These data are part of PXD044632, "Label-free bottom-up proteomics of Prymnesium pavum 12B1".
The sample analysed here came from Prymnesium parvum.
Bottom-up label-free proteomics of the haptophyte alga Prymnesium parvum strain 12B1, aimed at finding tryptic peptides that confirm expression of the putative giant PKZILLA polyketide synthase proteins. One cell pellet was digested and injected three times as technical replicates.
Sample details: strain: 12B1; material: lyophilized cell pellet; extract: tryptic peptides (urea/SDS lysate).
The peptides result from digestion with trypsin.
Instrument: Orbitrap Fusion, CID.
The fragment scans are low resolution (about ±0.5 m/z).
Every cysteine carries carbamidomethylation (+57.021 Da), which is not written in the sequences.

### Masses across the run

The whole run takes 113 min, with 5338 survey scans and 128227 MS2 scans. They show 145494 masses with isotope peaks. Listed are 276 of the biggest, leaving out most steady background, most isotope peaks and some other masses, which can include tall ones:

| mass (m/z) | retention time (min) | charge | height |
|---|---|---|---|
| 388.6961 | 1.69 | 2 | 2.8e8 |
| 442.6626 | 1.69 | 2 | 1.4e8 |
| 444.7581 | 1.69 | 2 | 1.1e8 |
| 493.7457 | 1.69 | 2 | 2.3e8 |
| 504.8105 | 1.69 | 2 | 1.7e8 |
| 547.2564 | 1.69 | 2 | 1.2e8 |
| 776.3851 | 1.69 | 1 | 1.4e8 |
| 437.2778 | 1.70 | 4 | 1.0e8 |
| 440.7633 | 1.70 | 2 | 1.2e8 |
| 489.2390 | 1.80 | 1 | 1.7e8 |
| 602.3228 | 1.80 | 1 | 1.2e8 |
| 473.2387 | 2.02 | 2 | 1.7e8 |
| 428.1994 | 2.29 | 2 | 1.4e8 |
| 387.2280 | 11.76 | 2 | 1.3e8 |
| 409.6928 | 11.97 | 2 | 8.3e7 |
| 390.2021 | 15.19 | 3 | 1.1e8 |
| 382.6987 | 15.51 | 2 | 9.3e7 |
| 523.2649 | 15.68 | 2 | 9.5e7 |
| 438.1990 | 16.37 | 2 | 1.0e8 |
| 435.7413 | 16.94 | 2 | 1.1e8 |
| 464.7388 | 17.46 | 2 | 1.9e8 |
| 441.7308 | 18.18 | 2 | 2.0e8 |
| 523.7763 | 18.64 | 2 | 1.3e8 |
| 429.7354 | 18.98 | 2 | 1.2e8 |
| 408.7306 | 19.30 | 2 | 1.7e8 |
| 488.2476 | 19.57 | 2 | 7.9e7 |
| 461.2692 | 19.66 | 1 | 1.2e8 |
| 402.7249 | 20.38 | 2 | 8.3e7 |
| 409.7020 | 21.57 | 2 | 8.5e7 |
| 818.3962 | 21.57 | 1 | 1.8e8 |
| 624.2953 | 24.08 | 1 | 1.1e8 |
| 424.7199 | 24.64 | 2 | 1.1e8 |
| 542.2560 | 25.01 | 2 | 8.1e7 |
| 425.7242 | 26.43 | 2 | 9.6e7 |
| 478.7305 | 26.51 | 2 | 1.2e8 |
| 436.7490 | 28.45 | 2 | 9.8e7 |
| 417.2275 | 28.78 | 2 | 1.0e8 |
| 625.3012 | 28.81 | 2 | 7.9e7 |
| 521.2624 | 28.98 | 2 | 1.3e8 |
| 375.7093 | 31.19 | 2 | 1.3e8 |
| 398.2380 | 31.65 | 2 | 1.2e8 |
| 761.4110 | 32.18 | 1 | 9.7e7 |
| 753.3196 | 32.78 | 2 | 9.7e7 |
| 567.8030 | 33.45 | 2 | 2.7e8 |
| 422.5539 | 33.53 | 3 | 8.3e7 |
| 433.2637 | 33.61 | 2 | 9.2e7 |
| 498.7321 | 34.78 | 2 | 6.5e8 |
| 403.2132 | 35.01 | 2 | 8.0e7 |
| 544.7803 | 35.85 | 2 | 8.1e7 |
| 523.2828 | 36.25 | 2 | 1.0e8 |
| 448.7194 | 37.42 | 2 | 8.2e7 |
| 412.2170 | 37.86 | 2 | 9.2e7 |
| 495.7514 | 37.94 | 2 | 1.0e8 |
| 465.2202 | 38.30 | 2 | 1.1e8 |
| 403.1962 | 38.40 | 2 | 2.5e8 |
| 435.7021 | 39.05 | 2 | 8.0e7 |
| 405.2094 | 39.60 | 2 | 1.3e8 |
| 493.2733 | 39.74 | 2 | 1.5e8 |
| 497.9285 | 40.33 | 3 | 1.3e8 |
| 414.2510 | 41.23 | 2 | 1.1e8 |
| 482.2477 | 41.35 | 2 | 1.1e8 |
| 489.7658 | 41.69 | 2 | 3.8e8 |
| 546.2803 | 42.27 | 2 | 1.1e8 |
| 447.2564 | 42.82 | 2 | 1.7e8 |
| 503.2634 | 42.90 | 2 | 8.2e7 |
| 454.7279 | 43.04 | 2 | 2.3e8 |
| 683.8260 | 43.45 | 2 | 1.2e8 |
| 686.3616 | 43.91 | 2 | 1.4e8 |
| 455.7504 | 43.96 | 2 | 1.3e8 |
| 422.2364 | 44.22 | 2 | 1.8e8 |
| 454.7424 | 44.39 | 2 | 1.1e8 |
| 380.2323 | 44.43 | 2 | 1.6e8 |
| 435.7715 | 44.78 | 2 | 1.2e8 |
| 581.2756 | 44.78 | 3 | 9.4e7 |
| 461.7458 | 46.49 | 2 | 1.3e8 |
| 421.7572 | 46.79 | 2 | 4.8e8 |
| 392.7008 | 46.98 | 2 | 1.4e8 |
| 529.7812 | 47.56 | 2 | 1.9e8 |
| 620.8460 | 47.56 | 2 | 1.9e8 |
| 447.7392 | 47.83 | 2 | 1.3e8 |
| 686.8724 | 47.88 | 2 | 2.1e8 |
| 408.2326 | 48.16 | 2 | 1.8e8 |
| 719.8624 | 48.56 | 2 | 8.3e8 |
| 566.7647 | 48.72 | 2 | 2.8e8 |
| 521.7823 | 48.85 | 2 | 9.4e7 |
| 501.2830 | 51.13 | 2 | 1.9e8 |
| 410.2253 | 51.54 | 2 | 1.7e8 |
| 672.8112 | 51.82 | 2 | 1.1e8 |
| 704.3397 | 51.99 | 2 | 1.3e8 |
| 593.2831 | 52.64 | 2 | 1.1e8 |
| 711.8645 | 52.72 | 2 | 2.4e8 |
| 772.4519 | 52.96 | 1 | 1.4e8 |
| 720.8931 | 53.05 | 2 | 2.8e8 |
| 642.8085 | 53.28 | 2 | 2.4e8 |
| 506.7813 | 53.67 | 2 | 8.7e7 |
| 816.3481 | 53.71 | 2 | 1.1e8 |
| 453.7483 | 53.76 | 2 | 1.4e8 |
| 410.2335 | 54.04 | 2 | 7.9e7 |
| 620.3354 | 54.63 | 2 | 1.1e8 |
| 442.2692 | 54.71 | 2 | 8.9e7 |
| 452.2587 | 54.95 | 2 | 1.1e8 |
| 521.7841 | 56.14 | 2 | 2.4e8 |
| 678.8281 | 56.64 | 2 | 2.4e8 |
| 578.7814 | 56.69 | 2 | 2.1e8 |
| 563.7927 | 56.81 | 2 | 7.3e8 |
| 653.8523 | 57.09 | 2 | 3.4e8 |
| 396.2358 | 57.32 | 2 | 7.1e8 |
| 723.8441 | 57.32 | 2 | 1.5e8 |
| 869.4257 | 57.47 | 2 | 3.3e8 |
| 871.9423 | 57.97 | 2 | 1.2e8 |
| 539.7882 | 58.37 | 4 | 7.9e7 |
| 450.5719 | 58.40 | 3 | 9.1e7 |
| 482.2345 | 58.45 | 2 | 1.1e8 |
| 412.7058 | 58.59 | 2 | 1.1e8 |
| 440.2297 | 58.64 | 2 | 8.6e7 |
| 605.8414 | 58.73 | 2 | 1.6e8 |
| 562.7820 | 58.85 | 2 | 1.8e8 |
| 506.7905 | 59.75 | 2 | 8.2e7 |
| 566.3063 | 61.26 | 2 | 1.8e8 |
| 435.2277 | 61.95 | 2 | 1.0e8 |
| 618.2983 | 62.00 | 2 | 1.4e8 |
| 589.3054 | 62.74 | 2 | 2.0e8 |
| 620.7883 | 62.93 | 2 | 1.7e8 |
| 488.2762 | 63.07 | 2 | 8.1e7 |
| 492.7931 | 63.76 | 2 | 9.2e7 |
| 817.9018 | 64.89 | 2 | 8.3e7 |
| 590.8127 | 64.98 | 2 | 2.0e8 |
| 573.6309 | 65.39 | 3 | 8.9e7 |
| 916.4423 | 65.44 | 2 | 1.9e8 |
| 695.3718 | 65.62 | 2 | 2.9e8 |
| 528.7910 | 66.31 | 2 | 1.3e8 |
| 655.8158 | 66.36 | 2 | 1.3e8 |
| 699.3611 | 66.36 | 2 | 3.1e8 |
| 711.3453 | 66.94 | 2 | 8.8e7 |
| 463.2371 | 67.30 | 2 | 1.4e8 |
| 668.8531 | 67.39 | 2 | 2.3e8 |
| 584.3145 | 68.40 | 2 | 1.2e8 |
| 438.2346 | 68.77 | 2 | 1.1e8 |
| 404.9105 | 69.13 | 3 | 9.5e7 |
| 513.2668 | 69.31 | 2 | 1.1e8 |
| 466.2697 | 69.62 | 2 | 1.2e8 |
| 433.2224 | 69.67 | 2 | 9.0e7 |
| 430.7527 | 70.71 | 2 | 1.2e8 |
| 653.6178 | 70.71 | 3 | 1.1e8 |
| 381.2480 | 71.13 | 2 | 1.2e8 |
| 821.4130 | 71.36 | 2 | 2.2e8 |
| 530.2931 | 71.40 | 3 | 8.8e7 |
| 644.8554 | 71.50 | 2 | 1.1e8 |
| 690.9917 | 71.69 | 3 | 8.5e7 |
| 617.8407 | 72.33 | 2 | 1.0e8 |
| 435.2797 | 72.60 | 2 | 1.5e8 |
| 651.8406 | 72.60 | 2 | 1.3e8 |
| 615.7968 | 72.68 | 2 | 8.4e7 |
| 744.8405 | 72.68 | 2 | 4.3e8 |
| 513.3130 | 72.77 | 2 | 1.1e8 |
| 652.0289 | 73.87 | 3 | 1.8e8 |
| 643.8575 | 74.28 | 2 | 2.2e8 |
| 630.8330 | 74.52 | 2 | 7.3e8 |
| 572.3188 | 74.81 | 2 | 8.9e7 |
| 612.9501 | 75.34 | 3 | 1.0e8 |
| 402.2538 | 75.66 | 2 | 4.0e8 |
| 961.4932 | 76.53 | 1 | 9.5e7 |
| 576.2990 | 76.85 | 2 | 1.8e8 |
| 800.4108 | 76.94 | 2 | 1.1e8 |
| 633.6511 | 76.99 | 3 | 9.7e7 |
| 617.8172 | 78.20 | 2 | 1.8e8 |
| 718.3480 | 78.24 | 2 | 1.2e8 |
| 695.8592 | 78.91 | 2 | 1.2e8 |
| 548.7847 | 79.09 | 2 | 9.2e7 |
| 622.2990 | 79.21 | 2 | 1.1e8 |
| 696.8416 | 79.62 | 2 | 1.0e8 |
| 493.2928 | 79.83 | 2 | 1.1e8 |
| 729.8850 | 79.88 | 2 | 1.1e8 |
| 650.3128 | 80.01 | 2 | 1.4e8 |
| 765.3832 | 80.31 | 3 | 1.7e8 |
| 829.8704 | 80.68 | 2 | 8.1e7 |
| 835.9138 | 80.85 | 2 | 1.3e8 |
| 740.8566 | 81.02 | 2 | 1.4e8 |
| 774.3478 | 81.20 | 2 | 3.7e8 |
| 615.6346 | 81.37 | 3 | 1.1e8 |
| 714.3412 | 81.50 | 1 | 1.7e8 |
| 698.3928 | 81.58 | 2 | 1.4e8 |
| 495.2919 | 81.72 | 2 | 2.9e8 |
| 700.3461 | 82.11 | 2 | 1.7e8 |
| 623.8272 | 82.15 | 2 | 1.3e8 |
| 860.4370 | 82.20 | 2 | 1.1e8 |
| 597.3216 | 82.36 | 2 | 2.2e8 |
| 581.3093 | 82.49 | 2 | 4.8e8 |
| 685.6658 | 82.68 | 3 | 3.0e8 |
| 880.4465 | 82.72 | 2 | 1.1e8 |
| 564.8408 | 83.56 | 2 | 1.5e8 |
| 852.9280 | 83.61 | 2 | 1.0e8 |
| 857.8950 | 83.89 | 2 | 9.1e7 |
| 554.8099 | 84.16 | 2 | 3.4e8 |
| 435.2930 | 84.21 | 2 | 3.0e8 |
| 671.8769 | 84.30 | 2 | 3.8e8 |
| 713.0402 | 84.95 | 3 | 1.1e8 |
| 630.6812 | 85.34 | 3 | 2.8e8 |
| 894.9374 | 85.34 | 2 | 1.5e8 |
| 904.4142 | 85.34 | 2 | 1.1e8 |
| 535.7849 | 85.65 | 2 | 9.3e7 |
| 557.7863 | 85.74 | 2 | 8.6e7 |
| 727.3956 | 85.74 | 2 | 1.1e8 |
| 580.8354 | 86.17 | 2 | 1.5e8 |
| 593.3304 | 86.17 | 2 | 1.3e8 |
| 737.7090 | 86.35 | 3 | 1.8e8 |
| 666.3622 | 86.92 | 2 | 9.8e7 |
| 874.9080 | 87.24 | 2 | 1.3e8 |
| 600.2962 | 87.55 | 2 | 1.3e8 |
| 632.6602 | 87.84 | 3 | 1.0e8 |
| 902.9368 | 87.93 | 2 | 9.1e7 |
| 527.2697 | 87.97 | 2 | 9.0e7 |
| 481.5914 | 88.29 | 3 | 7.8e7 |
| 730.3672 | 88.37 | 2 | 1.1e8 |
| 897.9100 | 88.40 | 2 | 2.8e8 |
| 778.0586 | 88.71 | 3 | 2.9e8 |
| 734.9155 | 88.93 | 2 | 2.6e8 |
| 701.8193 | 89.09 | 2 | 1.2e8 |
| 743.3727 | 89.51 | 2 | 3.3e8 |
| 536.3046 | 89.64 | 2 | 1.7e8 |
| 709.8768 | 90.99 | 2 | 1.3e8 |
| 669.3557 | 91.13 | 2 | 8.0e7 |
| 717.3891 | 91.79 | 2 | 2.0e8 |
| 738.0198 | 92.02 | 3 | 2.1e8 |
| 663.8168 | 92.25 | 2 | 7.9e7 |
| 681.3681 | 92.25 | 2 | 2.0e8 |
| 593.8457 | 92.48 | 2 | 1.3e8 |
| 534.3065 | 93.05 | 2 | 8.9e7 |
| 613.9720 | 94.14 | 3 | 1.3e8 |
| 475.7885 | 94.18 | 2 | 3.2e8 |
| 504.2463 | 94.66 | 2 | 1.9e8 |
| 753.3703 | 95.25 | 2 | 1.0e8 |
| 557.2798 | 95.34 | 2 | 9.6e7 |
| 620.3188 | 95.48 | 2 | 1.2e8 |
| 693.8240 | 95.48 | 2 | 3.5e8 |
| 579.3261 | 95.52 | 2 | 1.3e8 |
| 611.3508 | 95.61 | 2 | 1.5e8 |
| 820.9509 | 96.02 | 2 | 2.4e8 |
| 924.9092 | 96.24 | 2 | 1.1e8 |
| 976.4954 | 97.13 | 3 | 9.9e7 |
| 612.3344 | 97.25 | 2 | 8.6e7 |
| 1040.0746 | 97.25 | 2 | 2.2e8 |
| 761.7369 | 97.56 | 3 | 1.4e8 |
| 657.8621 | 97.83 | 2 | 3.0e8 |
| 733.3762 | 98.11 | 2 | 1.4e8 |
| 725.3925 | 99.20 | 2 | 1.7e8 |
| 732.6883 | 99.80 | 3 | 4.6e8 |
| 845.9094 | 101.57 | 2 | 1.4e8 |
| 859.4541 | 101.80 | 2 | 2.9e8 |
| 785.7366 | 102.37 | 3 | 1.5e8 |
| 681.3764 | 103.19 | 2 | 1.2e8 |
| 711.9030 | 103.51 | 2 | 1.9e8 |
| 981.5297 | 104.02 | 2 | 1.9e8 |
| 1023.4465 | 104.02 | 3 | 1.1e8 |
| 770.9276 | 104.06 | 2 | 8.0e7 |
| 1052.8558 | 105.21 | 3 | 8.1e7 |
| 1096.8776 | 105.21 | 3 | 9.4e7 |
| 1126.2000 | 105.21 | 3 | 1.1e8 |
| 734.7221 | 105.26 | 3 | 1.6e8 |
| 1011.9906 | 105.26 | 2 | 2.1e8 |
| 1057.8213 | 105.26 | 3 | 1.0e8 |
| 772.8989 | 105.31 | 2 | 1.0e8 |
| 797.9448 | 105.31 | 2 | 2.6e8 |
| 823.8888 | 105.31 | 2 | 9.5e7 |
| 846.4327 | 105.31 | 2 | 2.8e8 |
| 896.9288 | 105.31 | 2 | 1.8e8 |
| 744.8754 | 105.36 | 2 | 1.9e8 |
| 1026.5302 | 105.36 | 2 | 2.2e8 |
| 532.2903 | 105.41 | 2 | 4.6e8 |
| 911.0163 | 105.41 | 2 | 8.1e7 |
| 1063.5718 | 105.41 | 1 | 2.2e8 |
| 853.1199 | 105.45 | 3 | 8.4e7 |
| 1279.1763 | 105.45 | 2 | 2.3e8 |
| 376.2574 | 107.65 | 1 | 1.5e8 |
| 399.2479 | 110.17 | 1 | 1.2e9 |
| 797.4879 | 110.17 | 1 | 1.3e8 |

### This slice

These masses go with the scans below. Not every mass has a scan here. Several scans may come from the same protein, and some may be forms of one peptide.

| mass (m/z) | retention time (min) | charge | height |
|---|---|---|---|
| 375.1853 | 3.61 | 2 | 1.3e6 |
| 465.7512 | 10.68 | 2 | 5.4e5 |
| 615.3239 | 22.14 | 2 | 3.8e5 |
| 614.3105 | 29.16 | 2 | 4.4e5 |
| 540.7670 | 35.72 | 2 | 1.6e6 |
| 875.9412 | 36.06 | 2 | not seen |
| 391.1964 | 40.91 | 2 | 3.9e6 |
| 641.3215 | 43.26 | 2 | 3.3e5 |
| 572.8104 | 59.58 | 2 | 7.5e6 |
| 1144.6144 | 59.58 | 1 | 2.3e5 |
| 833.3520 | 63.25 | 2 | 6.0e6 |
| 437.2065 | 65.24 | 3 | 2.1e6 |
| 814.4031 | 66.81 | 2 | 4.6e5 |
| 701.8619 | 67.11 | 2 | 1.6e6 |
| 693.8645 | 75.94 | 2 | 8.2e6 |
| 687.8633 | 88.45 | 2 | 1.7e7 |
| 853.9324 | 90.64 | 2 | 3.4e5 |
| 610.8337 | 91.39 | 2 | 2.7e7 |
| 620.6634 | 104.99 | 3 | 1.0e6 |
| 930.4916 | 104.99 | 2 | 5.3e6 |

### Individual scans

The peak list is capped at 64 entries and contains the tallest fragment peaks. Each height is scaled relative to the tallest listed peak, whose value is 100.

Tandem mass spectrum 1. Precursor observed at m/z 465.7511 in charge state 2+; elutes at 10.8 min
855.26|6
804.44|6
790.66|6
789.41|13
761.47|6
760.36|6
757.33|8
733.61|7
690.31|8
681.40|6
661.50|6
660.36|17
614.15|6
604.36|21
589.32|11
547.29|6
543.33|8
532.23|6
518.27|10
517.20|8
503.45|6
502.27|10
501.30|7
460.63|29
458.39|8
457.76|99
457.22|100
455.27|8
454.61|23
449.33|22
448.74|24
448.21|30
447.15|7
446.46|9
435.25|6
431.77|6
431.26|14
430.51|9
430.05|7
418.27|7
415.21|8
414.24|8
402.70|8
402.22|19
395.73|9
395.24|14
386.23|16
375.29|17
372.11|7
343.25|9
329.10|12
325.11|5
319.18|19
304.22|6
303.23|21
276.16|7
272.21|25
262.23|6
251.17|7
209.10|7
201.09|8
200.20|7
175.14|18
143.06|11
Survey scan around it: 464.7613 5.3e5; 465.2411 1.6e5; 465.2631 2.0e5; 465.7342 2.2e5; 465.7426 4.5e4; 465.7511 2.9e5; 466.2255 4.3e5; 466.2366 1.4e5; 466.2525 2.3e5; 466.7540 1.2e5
Peak annotations:
y1: 175.14
b3: 272.21
a2: 143.06
y3 or b4: 343.25
y4 or b5: 430.51
p-H2O++: 457.22
Proposed peptides:
* VATASASPAR: 55%
* RLCSAPAR: 25%
Protein: EF-hand domain-containing protein (AB1Y20_004025, A0AB34J6M5), if the peptide is right

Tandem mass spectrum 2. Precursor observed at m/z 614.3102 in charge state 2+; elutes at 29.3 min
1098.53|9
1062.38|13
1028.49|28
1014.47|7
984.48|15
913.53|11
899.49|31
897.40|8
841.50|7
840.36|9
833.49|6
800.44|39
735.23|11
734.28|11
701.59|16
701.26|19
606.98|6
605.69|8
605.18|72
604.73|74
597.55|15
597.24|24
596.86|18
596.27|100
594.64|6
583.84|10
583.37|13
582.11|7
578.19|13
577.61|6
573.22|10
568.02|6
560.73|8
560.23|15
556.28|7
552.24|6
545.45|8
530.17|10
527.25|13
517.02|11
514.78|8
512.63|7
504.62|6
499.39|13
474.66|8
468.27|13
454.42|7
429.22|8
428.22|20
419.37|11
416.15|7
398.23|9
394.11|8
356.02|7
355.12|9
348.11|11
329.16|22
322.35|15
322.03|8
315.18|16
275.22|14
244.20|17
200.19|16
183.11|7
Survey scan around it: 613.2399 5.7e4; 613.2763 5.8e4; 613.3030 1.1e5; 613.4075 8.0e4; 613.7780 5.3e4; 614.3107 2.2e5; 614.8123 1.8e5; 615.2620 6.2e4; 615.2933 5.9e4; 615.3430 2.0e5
Peak annotations:
y2: 244.20
y3: 315.18
y5: 573.22
y6: 701.26
y7: 800.44
y8: 899.49
y9: 1028.49
y9++: 514.78
b2: 200.19
b3: 329.16
b4: 428.22
b5: 527.25
b8: 913.53
b9: 984.48
y5-NH3: 556.28
b2-NH3: 183.11
p-H2O++: 605.18
b4 isotope: 429.22
Proposed peptides:
* AQEVVQEEAPK: 99%
Protein: PPIase cyclophilin-type domain-containing protein (AB1Y20_010800, A0AB34IRT2)

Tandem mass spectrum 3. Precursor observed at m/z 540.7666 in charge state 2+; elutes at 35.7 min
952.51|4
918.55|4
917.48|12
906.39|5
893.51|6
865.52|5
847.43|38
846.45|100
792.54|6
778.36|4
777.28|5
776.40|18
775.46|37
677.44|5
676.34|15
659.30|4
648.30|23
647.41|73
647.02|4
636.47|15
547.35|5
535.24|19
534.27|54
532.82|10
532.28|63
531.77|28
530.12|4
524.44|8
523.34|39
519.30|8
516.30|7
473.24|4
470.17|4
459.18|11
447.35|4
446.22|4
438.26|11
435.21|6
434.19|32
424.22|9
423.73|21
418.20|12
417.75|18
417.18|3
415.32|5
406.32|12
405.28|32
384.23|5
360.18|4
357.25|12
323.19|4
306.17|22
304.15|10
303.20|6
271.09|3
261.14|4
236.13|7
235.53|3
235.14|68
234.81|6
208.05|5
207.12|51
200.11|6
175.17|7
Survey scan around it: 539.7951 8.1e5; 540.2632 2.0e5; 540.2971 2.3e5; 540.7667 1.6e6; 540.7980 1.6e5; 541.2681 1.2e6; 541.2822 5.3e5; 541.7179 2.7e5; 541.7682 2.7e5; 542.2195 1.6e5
Peak annotations:
y1: 175.17
y2: 304.15
y3: 405.28
y4: 534.27
y5: 647.41
y6: 775.46
y7: 846.45
y7++: 423.73
y8: 917.48
y8++: 459.18
b2: 235.14
b3: 306.17
b4: 434.19
b5: 547.35
b6: 676.34
b8: 906.39
y4-H2O: 516.30
b4-NH3: 417.18
b6-NH3: 659.30
a2: 207.12
a5: 519.30
p-H2O++: 531.77
y3 isotope: 406.32
b4 isotope: 435.21
y4 isotope: 535.24
y5 isotope: 648.30
b6 isotope: 677.44
y6 isotope: 776.40
y7 isotope: 847.43
y8 isotope: 918.55
Proposed peptides:
* YAAQLETER: 99%
Protein: Uncharacterized protein (AB1Y20_011041, A0AB34ILR7)

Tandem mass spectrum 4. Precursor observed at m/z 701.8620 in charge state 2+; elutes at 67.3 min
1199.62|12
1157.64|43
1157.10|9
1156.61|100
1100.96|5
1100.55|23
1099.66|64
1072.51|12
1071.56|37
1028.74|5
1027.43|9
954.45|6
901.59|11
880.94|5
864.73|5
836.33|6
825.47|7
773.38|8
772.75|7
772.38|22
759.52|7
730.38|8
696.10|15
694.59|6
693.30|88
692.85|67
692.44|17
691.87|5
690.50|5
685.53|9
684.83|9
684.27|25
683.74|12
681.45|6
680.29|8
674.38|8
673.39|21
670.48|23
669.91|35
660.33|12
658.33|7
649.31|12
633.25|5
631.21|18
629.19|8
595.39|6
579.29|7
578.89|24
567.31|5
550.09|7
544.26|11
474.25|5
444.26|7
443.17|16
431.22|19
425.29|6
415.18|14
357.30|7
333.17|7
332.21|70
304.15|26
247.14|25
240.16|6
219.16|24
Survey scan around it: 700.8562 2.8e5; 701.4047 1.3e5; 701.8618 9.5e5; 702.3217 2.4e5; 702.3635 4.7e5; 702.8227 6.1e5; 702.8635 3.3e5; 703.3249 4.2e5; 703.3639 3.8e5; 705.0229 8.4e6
Peak annotations:
y4: 332.21
y5: 431.22
y6: 544.26
y7: 673.39
y8: 772.38
y9: 901.59
y11: 1099.66
y12: 1156.61
y12++: 578.89
b2: 247.14
b3: 304.15
b6: 631.21
b7: 730.38
b10: 1071.56
b12: 1199.62
b9-H2O: 954.45
a2: 219.16
a5: 474.25
p-H2O++: 693.30
y7 isotope: 674.38
b10 isotope: 1072.51
y11 isotope: 1100.55
Proposed peptides:
* M[Oxidation]VGPTEVELVGAGK: 99%
Protein: Dihydrolipoyl dehydrogenase (AB1Y20_010686, A0AB34IQE0)

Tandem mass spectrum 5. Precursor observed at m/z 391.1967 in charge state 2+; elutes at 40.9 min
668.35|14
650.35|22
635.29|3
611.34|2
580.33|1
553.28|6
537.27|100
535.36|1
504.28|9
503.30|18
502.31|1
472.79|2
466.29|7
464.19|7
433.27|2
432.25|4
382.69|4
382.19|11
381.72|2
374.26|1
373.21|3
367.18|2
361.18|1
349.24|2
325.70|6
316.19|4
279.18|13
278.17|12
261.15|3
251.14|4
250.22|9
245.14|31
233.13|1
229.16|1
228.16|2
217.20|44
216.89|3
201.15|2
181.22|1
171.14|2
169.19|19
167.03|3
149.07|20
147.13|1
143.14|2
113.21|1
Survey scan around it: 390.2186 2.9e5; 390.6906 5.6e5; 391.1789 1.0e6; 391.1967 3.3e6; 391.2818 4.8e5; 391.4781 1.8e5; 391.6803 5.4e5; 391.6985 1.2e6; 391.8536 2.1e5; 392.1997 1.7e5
Peak annotations:
y1: 147.13
y4: 466.29
y5: 537.27
y6: 668.35
b2: 245.14
b3: 316.19
b4: 373.21
b6: 635.29
y6-H2O: 650.35
y6-H2O++: 325.70
b5-NH3: 503.30
a2: 217.20
p-H2O++: 382.19
Proposed peptides:
* IMAGFDK: 95%
Protein: Dihydrolipoyl dehydrogenase (AB1Y20_010686, A0AB34IQE0)

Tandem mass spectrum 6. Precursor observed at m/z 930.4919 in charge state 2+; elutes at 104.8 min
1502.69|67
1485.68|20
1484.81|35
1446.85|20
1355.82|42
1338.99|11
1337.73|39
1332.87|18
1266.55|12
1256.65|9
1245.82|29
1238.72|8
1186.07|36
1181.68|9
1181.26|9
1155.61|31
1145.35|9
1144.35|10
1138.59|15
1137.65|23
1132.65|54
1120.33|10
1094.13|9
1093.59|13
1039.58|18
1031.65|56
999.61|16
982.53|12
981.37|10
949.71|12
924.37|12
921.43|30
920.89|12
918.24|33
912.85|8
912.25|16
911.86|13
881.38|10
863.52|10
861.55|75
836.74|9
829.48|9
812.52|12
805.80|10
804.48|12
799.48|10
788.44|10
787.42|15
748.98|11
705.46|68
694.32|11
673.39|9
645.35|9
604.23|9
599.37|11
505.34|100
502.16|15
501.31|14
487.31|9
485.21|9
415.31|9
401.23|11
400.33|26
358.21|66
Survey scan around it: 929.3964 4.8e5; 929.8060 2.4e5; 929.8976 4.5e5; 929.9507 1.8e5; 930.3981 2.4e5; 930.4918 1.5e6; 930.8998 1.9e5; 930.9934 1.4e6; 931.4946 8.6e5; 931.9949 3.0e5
Peak annotations:
y3: 358.21
y4: 505.34
y6: 705.46
y7: 804.48
y8: 861.55
y10: 1031.65
y11: 1132.65
y12: 1245.82
y13: 1332.87
y14: 1446.85
b8: 829.48
b10: 999.61
b12: 1155.61
b13: 1256.65
b14: 1355.82
y4-H2O: 487.31
b8-NH3: 812.52
b10-NH3: 982.53
b11-NH3: 1039.58
b12-H2O: 1137.65
b13-H2O: 1238.72
b14-H2O: 1337.73
b15-H2O: 1484.81
p-H2O++: 921.43
b15-H2O isotope: 1485.68
Proposed peptides:
* GNLENSLTGLGVTVFPNK: 99%
Protein: Dihydrolipoyl dehydrogenase (AB1Y20_010686, A0AB34IQE0)

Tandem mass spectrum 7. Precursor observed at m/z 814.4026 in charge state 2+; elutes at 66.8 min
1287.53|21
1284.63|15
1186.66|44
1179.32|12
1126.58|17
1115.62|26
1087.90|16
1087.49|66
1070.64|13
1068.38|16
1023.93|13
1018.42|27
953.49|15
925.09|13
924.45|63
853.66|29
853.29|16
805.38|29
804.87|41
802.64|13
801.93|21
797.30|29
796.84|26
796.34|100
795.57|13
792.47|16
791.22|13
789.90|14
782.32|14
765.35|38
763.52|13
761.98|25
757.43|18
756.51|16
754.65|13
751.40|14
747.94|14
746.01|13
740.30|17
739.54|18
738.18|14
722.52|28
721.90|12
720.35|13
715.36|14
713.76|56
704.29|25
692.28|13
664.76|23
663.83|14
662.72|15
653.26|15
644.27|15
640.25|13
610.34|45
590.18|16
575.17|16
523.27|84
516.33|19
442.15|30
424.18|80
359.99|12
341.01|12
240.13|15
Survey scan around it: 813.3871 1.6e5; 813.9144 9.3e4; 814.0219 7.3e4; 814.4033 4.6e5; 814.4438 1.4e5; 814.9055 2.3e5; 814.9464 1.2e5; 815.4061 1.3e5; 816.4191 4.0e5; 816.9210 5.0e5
Peak annotations:
y6: 610.34
y7: 739.54
y8: 853.29
y9: 924.45
y10: 1087.49
y11: 1186.66
y12++: 644.27
b6: 704.29
b9: 1018.42
b10: 1115.62
b4-H2O: 424.18
b5-H2O: 523.27
b7-H2O: 757.43
y3 or b3: 341.01
y4 or b4: 442.15
y12 or b12: 1287.53
p-H2O++: 805.38
Proposed peptides:
* [Acetyl]-ANLTVYANEPATHGK: 99%
Protein: PPIase cyclophilin-type domain-containing protein (AB1Y20_010800, A0AB34IRT2)

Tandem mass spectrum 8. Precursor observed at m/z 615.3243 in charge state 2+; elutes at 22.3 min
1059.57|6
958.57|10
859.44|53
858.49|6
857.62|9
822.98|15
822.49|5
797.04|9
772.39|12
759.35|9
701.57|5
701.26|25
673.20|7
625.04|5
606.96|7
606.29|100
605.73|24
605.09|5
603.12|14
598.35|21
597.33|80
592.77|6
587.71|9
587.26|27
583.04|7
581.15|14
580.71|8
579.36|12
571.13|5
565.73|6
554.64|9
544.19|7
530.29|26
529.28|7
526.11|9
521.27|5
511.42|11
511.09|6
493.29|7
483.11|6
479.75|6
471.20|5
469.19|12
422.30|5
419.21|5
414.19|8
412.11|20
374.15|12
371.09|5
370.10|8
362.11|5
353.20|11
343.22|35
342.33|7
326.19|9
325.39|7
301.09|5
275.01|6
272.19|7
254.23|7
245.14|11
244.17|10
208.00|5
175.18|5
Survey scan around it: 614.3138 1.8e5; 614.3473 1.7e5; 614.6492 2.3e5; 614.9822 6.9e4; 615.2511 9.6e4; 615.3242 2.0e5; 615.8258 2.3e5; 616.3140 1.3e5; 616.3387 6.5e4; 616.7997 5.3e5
Peak annotations:
y3: 362.11
y4: 419.21
y6: 587.26
y7: 701.26
y8: 772.39
y9: 859.44
y10: 958.57
y10++: 479.75
y11: 1059.57
y11++: 530.29
b3: 272.19
b6: 529.28
b3-H2O: 254.23
b4-H2O: 353.20
a3: 244.17
a4: 343.22
p-H2O++: 606.29
Proposed peptides:
* VATVSANPAGSQK: 99%
Protein: EF-hand domain-containing protein (AB1Y20_004025, A0AB34J6M5)

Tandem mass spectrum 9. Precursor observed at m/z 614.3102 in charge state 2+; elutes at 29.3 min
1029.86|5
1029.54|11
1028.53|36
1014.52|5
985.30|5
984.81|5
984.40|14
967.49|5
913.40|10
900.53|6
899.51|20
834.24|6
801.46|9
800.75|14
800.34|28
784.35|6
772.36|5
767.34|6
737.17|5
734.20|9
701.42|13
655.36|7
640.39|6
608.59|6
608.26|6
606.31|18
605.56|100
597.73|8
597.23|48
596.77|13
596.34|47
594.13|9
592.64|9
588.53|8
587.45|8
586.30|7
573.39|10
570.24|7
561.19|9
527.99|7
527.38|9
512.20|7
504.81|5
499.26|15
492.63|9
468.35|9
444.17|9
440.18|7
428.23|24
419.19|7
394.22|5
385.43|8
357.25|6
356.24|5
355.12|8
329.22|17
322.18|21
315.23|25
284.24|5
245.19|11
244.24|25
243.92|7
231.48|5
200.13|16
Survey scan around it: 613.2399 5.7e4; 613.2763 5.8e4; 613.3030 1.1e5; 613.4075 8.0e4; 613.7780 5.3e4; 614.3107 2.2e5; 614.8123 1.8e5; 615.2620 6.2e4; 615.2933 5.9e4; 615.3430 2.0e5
The same precursor as scan 2 and at about the same time. Recurring here: scan 2's b9, y2, y3, y5, y6, y7, y8 and y9.
Peak annotations:
y2: 244.24
y3: 315.23
y4: 444.17
y5: 573.39
y6: 701.42
y7: 800.34
y8: 899.51
y9: 1028.53
b2: 200.13
b3: 329.22
b4: 428.23
b5: 527.38
b6: 655.36
b7: 784.35
b8: 913.40
b9: 984.40
b7-NH3: 767.34
b9-NH3: 967.49
p-H2O++: 605.56
y8 isotope: 900.53
y9 isotope: 1029.54
Proposed peptides:
* AQEVVQEEAPK: 99%
Protein: PPIase cyclophilin-type domain-containing protein (AB1Y20_010800, A0AB34IRT2)

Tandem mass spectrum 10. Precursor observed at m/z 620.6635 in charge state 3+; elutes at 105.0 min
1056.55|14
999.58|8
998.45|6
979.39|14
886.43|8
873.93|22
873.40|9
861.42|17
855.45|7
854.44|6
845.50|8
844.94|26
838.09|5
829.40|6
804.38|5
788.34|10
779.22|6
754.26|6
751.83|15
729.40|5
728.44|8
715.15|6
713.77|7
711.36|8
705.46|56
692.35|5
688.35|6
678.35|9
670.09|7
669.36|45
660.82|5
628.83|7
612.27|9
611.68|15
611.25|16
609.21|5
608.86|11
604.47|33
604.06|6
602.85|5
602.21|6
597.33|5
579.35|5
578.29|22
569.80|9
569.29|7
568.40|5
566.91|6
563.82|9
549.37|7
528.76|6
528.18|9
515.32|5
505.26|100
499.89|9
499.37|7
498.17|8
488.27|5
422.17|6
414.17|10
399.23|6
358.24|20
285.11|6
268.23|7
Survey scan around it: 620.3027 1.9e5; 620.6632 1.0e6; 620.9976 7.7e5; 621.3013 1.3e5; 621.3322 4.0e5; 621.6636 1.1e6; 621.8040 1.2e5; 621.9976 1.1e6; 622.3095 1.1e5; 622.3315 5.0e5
Same neutral mass as scan 6, in a different charge state and at about the same time. The peaks in common include that scan's b8, b10, y3, y4, y6, y7 and y8.
Peak annotations:
y3: 358.24
y4: 505.26
y5: 604.47
y6: 705.46
y7: 804.38
y8: 861.42
y11++: 566.91
y15++: 788.34
y16++: 844.94
b3: 285.11
b4: 414.17
b5: 528.18
b7: 728.44
b8: 829.40
b9: 886.43
b10: 999.58
b11: 1056.55
b11++: 528.76
b12++: 578.29
b13++: 628.83
b14++: 678.35
b15++: 751.83
y6-NH3: 688.35
b3-NH3: 268.23
b6-H2O: 597.33
b7-NH3: 711.36
b12-H2O++: 569.29
b14-H2O++: 669.36
b7 isotope: 729.40
Proposed peptides:
* GNLENSLTGLGVTVFPNK: 99%
Protein: Dihydrolipoyl dehydrogenase (AB1Y20_010686, A0AB34IQE0)

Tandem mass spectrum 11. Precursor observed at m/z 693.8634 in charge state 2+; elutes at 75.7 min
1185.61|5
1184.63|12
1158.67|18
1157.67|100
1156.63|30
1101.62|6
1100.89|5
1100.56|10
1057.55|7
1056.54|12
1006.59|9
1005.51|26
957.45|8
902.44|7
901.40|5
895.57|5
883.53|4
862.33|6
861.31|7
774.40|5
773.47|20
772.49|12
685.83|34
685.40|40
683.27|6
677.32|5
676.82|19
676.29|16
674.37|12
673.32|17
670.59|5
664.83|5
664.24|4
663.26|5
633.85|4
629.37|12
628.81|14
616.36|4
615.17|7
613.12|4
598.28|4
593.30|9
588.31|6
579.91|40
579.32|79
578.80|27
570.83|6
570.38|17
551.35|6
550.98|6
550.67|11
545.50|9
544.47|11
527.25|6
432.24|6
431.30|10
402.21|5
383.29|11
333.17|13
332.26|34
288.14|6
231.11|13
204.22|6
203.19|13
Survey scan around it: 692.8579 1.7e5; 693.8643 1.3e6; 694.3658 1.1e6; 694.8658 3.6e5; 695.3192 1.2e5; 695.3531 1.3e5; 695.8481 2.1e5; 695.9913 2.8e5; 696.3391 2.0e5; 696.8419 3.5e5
Relative to scan 4, this peptide measures about 16.00 Da lighter. The peaks in common include that scan's y4, y5, y6, y7, y8, y9, y12 and y12++. Moved by the same mass: scan 4's b2 to 231.11, b3 to 288.14, b6 to 615.17.
Peak annotations:
y4: 332.26
y5: 431.30
y6: 544.47
y7: 673.32
y8: 772.49
y9: 901.40
y12: 1156.63
y12++: 578.80
y13++: 628.81
b2: 231.11
b3: 288.14
b6: 615.17
y6-NH3: 527.25
y9-H2O: 883.53
b6-NH3: 598.28
a2: 203.19
p-NH3++: 685.83
Proposed peptides:
* MVGPTEVELVGAGK: 99%
Protein: Dihydrolipoyl dehydrogenase (AB1Y20_010686, A0AB34IQE0)

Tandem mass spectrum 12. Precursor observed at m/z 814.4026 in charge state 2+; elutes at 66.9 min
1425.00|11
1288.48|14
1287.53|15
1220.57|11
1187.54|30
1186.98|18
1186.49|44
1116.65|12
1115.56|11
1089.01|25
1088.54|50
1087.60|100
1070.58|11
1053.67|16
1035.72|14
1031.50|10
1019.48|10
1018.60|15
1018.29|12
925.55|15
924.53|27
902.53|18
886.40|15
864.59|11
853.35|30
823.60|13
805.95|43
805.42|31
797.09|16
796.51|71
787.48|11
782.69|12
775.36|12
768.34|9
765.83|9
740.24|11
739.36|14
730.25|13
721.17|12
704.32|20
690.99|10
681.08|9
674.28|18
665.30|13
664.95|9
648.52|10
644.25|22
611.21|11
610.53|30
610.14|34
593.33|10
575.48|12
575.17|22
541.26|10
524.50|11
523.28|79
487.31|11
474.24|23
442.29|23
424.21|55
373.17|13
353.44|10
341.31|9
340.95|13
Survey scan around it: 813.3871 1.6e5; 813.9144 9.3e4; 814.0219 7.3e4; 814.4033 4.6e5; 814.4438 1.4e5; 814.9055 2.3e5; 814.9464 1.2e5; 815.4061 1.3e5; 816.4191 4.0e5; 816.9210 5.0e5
The same precursor as scan 7 and at about the same time. Shared peaks include that scan's b9, b10, y6, y7, y8, y9, y10 and y11.
Peak annotations:
y6: 610.14
y7: 739.36
y8: 853.35
y9: 924.53
y10: 1087.60
y11: 1186.49
b5: 541.26
b6: 704.32
b7: 775.36
b9: 1018.60
b10: 1115.56
y6-NH3: 593.33
y10-NH3: 1070.58
b4-H2O: 424.21
b5-H2O: 523.28
y3 or b3: 340.95
y4 or b4: 442.29
b12 or y12: 1287.53
p-H2O++: 805.42
y9 isotope: 925.55
b9 isotope: 1019.48
y10 isotope: 1088.54
Proposed peptides:
* [Acetyl]-ANLTVYANEPATHGK: 99%
Protein: PPIase cyclophilin-type domain-containing protein (AB1Y20_010800, A0AB34IRT2)

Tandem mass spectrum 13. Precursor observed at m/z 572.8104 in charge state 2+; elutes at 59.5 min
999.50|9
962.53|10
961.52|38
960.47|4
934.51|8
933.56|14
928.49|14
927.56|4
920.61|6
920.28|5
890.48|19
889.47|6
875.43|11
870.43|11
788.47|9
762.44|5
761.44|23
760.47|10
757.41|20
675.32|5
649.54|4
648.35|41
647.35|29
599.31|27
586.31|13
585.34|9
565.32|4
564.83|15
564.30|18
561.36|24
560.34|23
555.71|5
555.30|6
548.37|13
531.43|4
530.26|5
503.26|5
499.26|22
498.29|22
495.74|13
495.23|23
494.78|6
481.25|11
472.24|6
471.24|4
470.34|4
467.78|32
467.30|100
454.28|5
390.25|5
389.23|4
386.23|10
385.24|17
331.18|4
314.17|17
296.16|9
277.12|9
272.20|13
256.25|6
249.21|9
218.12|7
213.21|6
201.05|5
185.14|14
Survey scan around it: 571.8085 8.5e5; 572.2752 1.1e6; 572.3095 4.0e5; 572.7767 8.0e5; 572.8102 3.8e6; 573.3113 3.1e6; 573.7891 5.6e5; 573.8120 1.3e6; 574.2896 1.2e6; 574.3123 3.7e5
Peak annotations:
y2: 218.12
y3: 331.18
y5: 503.26
y6: 560.34
y7: 647.35
y8: 760.47
y9: 889.47
y10: 960.47
b2: 185.14
b3: 256.25
b4: 385.24
b5: 498.29
b6: 585.34
b8: 757.41
b10: 927.56
y2-NH3: 201.05
a5: 470.34
y10++ or b5-NH3: 481.25
Proposed peptides:
* ALAELSGDGIAK: 99%
Protein: Dihydrolipoyl dehydrogenase (AB1Y20_010686, A0AB34IQE0)

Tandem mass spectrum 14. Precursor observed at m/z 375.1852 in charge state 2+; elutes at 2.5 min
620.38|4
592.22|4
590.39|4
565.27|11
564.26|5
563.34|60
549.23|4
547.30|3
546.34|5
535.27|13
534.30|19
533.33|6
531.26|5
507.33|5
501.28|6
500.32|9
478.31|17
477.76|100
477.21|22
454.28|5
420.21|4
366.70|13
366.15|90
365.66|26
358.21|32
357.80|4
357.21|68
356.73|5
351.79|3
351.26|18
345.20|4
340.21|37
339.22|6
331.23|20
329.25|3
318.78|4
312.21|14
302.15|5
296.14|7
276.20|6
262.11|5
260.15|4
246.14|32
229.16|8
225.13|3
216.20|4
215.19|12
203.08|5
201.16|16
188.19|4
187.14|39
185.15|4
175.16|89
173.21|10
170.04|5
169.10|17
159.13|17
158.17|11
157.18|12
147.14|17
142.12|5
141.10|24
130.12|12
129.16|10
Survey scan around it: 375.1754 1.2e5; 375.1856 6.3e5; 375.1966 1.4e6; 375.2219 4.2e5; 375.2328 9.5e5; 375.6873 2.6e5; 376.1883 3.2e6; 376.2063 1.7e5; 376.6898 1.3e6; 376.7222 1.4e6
Peak annotations: nothing assigned
Proposed peptides: no peptide assigned

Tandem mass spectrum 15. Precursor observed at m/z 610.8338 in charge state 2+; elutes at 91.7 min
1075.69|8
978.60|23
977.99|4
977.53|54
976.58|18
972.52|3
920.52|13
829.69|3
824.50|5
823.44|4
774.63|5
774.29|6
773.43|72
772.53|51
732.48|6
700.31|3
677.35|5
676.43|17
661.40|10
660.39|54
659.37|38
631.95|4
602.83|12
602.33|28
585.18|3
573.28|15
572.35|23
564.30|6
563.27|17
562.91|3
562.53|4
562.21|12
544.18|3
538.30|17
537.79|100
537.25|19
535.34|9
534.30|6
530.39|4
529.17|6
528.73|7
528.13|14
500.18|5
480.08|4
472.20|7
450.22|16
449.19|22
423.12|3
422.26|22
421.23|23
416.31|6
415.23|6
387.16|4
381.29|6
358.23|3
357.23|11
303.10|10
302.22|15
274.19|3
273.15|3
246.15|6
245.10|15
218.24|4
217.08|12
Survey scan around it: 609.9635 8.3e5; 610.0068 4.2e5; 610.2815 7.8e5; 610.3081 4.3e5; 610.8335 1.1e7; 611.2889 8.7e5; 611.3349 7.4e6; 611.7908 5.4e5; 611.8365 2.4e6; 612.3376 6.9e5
Peak annotations:
y6: 572.35
y7: 659.37
y8: 772.53
y10: 976.58
y11++: 537.79
b2: 245.10
b3: 302.22
b4: 449.19
b5: 562.21
a2: 217.08
a4: 421.23
a5: 534.30
Proposed peptides:
* FPGFLSPSAGLK: 99%
Protein: Uncharacterized protein (AB1Y20_015154, A0AB34JZX1)

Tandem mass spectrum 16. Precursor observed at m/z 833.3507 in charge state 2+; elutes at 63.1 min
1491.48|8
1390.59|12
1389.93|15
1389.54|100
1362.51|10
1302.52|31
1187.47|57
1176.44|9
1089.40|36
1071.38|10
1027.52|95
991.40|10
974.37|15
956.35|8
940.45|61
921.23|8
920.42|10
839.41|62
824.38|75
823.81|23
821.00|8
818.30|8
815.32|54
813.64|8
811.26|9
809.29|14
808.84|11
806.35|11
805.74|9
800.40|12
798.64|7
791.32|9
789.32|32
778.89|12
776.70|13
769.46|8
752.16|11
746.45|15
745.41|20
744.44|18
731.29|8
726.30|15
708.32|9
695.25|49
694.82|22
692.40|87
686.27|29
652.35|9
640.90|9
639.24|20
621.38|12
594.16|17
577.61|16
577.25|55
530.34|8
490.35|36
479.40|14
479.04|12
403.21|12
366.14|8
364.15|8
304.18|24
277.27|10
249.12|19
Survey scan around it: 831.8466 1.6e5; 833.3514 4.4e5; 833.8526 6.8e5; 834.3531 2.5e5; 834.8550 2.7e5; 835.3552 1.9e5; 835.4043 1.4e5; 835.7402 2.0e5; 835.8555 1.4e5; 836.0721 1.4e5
Peak annotations:
y2: 304.18
y3: 403.21
y4: 490.35
y5: 577.25
y6: 692.40
y7: 839.41
y8: 940.45
y9: 1027.52
y10: 1187.47
y11: 1302.52
y12: 1389.54
y12++: 695.25
b2: 277.27
b3: 364.15
b5: 639.24
b6: 726.30
b8: 974.37
b9: 1089.40
b10: 1176.44
b12: 1362.51
b13: 1491.48
y12-H2O++: 686.27
b5-H2O: 621.38
b6-H2O: 708.32
b7-H2O: 809.29
b8-H2O: 956.35
b9-H2O: 1071.38
a2: 249.12
p-H2O++: 824.38
Proposed peptides:
* LYSDCSTFDSSVER: 99%
Protein: peptidylprolyl isomerase (AB1Y20_018341, A0AB34JNY0)

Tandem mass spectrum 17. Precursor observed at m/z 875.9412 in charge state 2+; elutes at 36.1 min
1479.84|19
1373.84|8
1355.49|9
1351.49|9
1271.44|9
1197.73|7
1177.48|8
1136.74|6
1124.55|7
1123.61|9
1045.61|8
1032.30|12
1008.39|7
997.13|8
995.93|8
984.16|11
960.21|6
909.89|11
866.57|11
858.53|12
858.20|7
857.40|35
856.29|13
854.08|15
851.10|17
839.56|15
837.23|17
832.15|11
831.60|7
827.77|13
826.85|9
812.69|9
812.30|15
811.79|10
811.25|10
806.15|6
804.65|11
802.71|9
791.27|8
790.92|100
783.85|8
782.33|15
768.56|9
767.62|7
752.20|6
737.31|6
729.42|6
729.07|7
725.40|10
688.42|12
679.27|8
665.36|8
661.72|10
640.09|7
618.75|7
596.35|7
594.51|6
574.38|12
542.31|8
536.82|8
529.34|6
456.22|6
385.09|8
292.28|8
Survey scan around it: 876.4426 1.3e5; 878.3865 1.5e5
Peak annotations:
y11: 1197.73
y13: 1355.49
y15++: 790.92
b14: 1351.49
b15: 1479.84
y6-H2O: 737.31
y16-H2O++: 831.60
b8-NH3: 665.36
Proposed peptides:
* AVPQGTAGDAQQVQQPR: 90%
Protein: PPIase cyclophilin-type domain-containing protein (AB1Y20_010800, A0AB34IRT2)

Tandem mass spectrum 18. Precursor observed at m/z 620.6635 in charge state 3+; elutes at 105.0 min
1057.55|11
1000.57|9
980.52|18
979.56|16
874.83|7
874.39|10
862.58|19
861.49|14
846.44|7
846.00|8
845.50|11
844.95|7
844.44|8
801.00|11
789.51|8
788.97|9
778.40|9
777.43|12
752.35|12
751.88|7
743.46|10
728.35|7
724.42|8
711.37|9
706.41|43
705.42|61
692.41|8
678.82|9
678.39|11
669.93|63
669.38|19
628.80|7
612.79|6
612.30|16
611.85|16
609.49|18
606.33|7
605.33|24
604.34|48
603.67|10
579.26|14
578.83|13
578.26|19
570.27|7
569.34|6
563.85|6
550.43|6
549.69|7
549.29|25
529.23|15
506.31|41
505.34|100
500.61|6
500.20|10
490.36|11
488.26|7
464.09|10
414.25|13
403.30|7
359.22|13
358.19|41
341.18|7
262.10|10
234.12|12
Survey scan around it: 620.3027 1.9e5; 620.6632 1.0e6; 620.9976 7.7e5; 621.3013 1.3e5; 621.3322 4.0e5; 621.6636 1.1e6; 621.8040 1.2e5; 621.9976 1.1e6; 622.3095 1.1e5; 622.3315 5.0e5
Same precursor as scan 10 and at about the same time. Recurring here: that scan's b14++, b15++, y3, y4, y5, y6, y8 and y16++.
Peak annotations:
y3: 358.19
y4: 505.34
y5: 604.34
y6: 705.42
y8: 861.49
y16++: 844.95
b4: 414.25
b7: 728.35
b11++: 529.23
b12++: 578.26
b13++: 628.80
b14++: 678.39
b15++: 751.88
y3-NH3: 341.18
y8-NH3: 844.44
b7-NH3: 711.37
b12-H2O++: 569.34
b14-H2O++: 669.38
b10++ or a5: 500.20
y3 isotope: 359.22
y4 isotope: 506.31
y5 isotope: 605.33
Proposed peptides:
* GNLENSLTGLGVTVFPNK: 99%
Protein: Dihydrolipoyl dehydrogenase (AB1Y20_010686, A0AB34IQE0)

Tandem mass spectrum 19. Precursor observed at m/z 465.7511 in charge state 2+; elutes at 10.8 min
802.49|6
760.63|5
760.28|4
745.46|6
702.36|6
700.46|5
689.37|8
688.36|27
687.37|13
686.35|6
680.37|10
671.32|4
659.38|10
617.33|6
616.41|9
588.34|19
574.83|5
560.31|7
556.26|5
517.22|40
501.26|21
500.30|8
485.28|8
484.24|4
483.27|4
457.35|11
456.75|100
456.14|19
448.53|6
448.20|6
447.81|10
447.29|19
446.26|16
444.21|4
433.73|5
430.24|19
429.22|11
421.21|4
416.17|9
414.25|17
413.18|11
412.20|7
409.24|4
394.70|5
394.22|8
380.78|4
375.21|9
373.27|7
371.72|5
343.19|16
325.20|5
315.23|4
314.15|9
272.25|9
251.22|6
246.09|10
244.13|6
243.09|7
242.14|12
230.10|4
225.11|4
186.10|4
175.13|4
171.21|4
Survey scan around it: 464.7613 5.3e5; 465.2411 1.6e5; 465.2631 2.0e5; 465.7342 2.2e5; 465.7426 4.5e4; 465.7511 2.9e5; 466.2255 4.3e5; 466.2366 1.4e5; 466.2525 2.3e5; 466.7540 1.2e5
Peak annotations:
y1: 175.13
y2: 246.09
y7: 659.38
y9++: 416.17
b2: 171.21
b3: 272.25
y4-NH3: 413.18
a7: 560.31
y3 or b4: 343.19
y4 or b5: 430.24
y5 or b6: 501.26
y6 or b7: 588.34
p-H2O++: 456.75
Proposed peptides:
* VATASASPAR: 99%
Protein: EF-hand domain-containing protein (AB1Y20_004025, A0AB34J6M5)

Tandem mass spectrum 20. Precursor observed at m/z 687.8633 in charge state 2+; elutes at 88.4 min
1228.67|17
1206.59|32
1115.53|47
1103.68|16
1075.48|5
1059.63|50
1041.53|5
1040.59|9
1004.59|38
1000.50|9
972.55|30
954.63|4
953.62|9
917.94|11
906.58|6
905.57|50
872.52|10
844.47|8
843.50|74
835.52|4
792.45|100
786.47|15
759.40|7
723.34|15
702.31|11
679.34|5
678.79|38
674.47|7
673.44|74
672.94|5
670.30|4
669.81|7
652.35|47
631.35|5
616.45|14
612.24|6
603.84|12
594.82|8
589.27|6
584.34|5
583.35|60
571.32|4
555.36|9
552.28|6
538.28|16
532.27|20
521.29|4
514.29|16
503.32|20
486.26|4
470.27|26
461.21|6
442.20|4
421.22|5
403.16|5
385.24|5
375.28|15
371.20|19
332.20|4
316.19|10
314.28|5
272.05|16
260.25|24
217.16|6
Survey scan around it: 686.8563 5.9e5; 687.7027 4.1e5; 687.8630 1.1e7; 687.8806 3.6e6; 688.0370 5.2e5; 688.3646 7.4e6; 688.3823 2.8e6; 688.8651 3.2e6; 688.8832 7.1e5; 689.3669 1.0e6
Peak annotations:
y2: 260.25
y3: 375.28
y4: 503.32
y5: 616.45
y6: 673.44
y7: 786.47
y8: 843.50
y9: 972.55
y10: 1059.63
y11: 1206.59
y11++: 603.84
y12++: 652.35
b3: 316.19
b4: 403.16
b5: 532.27
b6: 589.27
b7: 702.31
b8: 759.40
b9: 872.52
b10: 1000.50
b11: 1115.53
b12: 1228.67
y4-NH3: 486.26
y10-H2O++: 521.29
y11-H2O++: 594.82
b4-H2O: 385.24
b5-H2O: 514.29
b6-H2O: 571.32
p-H2O++: 678.79
y8 isotope: 844.47
Proposed peptides:
* APFSEGLGLQDIK: 99%
Protein: Dihydrolipoyl dehydrogenase (AB1Y20_010686, A0AB34IQE0)

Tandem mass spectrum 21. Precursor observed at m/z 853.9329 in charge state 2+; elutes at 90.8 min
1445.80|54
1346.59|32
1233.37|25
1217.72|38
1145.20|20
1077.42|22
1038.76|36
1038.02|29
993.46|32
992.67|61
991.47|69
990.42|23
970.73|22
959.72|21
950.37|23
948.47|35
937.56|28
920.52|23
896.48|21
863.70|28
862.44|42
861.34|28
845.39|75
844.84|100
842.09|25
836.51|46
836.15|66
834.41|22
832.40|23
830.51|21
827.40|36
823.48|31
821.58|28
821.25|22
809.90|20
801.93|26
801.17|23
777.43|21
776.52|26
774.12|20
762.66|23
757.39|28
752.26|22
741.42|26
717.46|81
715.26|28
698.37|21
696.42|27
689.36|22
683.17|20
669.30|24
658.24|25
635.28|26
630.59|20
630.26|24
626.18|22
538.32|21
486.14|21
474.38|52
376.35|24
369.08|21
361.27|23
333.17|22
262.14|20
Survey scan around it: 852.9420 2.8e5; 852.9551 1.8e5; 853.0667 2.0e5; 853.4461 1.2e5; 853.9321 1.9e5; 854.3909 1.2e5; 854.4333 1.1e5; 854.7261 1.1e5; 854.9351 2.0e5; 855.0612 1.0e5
Peak annotations:
y4: 474.38
y7: 717.46
y8: 830.51
y9: 959.72
y12: 1217.72
y13: 1346.59
y14: 1445.80
b10: 990.42
b11: 1077.42
a4: 333.17
y2 or b3: 262.14
y3 or b4: 361.27
p-H2O++: 844.84
Proposed peptides:
* GGFVESGNELSGVLVSR: 99%
Protein: Fatty acid desaturase domain-containing protein (AB1Y20_010550, A0AB34IPU4)

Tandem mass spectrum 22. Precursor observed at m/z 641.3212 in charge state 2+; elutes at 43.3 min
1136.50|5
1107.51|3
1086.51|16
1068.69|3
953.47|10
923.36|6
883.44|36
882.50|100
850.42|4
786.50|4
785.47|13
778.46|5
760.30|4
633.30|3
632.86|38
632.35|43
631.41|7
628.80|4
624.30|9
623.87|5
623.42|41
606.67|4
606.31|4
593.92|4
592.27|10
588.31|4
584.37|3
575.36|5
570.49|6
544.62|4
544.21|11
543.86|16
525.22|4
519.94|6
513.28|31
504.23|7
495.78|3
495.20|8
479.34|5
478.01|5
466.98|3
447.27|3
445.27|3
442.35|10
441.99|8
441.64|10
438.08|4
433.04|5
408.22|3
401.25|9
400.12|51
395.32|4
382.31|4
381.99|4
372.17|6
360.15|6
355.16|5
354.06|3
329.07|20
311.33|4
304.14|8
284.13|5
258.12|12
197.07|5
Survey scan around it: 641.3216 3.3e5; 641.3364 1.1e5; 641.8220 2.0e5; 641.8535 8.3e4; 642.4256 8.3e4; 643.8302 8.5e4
Peak annotations:
y2: 304.14
y4: 504.23
y5: 575.36
y7: 785.47
y8: 882.50
y8++: 441.64
y9: 953.47
b4: 329.07
b5: 400.12
b9: 778.46
b12: 1107.51
b6-H2O: 479.34
b9-H2O: 760.30
a5: 372.17
p-H2O++: 632.35
b5 isotope: 401.25
y7 isotope: 786.50
y8 isotope: 883.44
Proposed peptides:
* AAADAPPLAAEER: 99%
Protein: G-patch domain-containing protein (AB1Y20_010088, A0AB34K5U5)

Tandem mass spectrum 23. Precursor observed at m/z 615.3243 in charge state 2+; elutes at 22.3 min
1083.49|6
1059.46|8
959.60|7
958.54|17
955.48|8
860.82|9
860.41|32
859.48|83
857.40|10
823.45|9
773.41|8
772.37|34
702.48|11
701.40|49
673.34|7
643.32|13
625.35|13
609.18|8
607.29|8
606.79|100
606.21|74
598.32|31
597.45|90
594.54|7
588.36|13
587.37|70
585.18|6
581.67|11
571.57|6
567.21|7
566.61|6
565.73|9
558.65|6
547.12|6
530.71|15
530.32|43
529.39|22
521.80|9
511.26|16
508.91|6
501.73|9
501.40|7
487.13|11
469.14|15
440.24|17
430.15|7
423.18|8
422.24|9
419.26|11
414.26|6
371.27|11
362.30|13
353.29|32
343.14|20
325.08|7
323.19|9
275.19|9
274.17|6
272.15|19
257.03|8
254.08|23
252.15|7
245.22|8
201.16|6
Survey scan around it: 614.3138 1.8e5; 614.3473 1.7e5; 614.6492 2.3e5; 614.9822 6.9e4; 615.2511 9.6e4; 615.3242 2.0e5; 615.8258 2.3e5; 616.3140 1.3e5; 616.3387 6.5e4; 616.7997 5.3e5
The same precursor as scan 8 and at about the same time. The peaks in common include scan 8's y4, y6, y7, y8, y9, y10, y11 and y11++.
Peak annotations:
y2: 275.19
y3: 362.30
y4: 419.26
y6: 587.37
y7: 701.40
y8: 772.37
y9: 859.48
y10: 958.54
y11: 1059.46
y11++: 530.32
b3: 272.15
b4: 371.27
b6: 529.39
b7: 643.32
b11: 955.48
b12: 1083.49
b4-H2O: 353.29
b5-H2O: 440.24
b6-H2O: 511.26
b7-H2O: 625.35
a6: 501.40
p-H2O++: 606.79
y6 isotope: 588.36
y7 isotope: 702.48
y8 isotope: 773.41
y9 isotope: 860.41
y10 isotope: 959.60
Proposed peptides:
* VATVSANPAGSQK: 99%
Protein: EF-hand domain-containing protein (AB1Y20_004025, A0AB34J6M5)

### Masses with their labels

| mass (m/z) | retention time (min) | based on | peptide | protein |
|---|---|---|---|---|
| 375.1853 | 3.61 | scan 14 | unknown | - |
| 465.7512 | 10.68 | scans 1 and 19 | VATASASPAR | EF-hand domain-containing protein (A0AB34J6M5) |
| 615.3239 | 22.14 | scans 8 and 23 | VATVSANPAGSQK | EF-hand domain-containing protein (A0AB34J6M5) |
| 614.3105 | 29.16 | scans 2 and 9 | AQEVVQEEAPK | PPIase cyclophilin-type domain-containing protein (A0AB34IRT2) |
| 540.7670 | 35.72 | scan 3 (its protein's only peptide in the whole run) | YAAQLETER | Uncharacterized protein (A0AB34ILR7) (rests on one peptide) |
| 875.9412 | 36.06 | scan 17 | AVPQGTAGDAQQVQQPR | PPIase cyclophilin-type domain-containing protein (A0AB34IRT2) |
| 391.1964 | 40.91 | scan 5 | IMAGFDK | Dihydrolipoyl dehydrogenase (A0AB34IQE0) |
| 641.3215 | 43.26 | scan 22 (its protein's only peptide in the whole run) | AAADAPPLAAEER | G-patch domain-containing protein (A0AB34K5U5) (rests on one peptide) |
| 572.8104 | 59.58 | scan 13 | ALAELSGDGIAK | Dihydrolipoyl dehydrogenase (A0AB34IQE0) |
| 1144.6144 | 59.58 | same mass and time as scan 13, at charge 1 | ALAELSGDGIAK | Dihydrolipoyl dehydrogenase (A0AB34IQE0) |
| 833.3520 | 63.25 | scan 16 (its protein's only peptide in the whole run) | LYSDCSTFDSSVER | peptidylprolyl isomerase (A0AB34JNY0) (rests on one peptide) |
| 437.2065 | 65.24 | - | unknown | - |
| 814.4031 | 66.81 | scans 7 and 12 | [Acetyl]-ANLTVYANEPATHGK | PPIase cyclophilin-type domain-containing protein (A0AB34IRT2) |
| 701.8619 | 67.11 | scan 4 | M[Oxidation]VGPTEVELVGAGK | Dihydrolipoyl dehydrogenase (A0AB34IQE0) |
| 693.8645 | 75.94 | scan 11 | MVGPTEVELVGAGK | Dihydrolipoyl dehydrogenase (A0AB34IQE0) |
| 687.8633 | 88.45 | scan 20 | APFSEGLGLQDIK | Dihydrolipoyl dehydrogenase (A0AB34IQE0) |
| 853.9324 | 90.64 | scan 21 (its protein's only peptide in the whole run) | GGFVESGNELSGVLVSR | Fatty acid desaturase domain-containing protein (A0AB34IPU4) (rests on one peptide) |
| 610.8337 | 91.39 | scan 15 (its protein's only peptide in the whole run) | FPGFLSPSAGLK | Uncharacterized protein (A0AB34JZX1) (rests on one peptide) |
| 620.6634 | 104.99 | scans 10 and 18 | GNLENSLTGLGVTVFPNK | Dihydrolipoyl dehydrogenase (A0AB34IQE0) |
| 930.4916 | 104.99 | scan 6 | GNLENSLTGLGVTVFPNK | Dihydrolipoyl dehydrogenase (A0AB34IQE0) |

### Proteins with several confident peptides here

- Scans 2, 7, 9, 12 and 17: 3 peptides of PPIase cyclophilin-type domain-containing protein (AB1Y20_010800, A0AB34IRT2). These scans cover residues 2-16, 180-190 and 308-324 of its 502 residues.
- Scans 4, 5, 6, 10, 11, 13, 18 and 20: 5 peptides of Dihydrolipoyl dehydrogenase (AB1Y20_010686, A0AB34IQE0). These scans cover residues 136-153, 156-169, 245-251, 316-328 and 448-459 of its 526 residues.
- Scans 8, 19 and 23: 2 peptides of EF-hand domain-containing protein (AB1Y20_004025, A0AB34J6M5). These scans cover residues 267-289 of its 434 residues. Scan 1 may belong here too.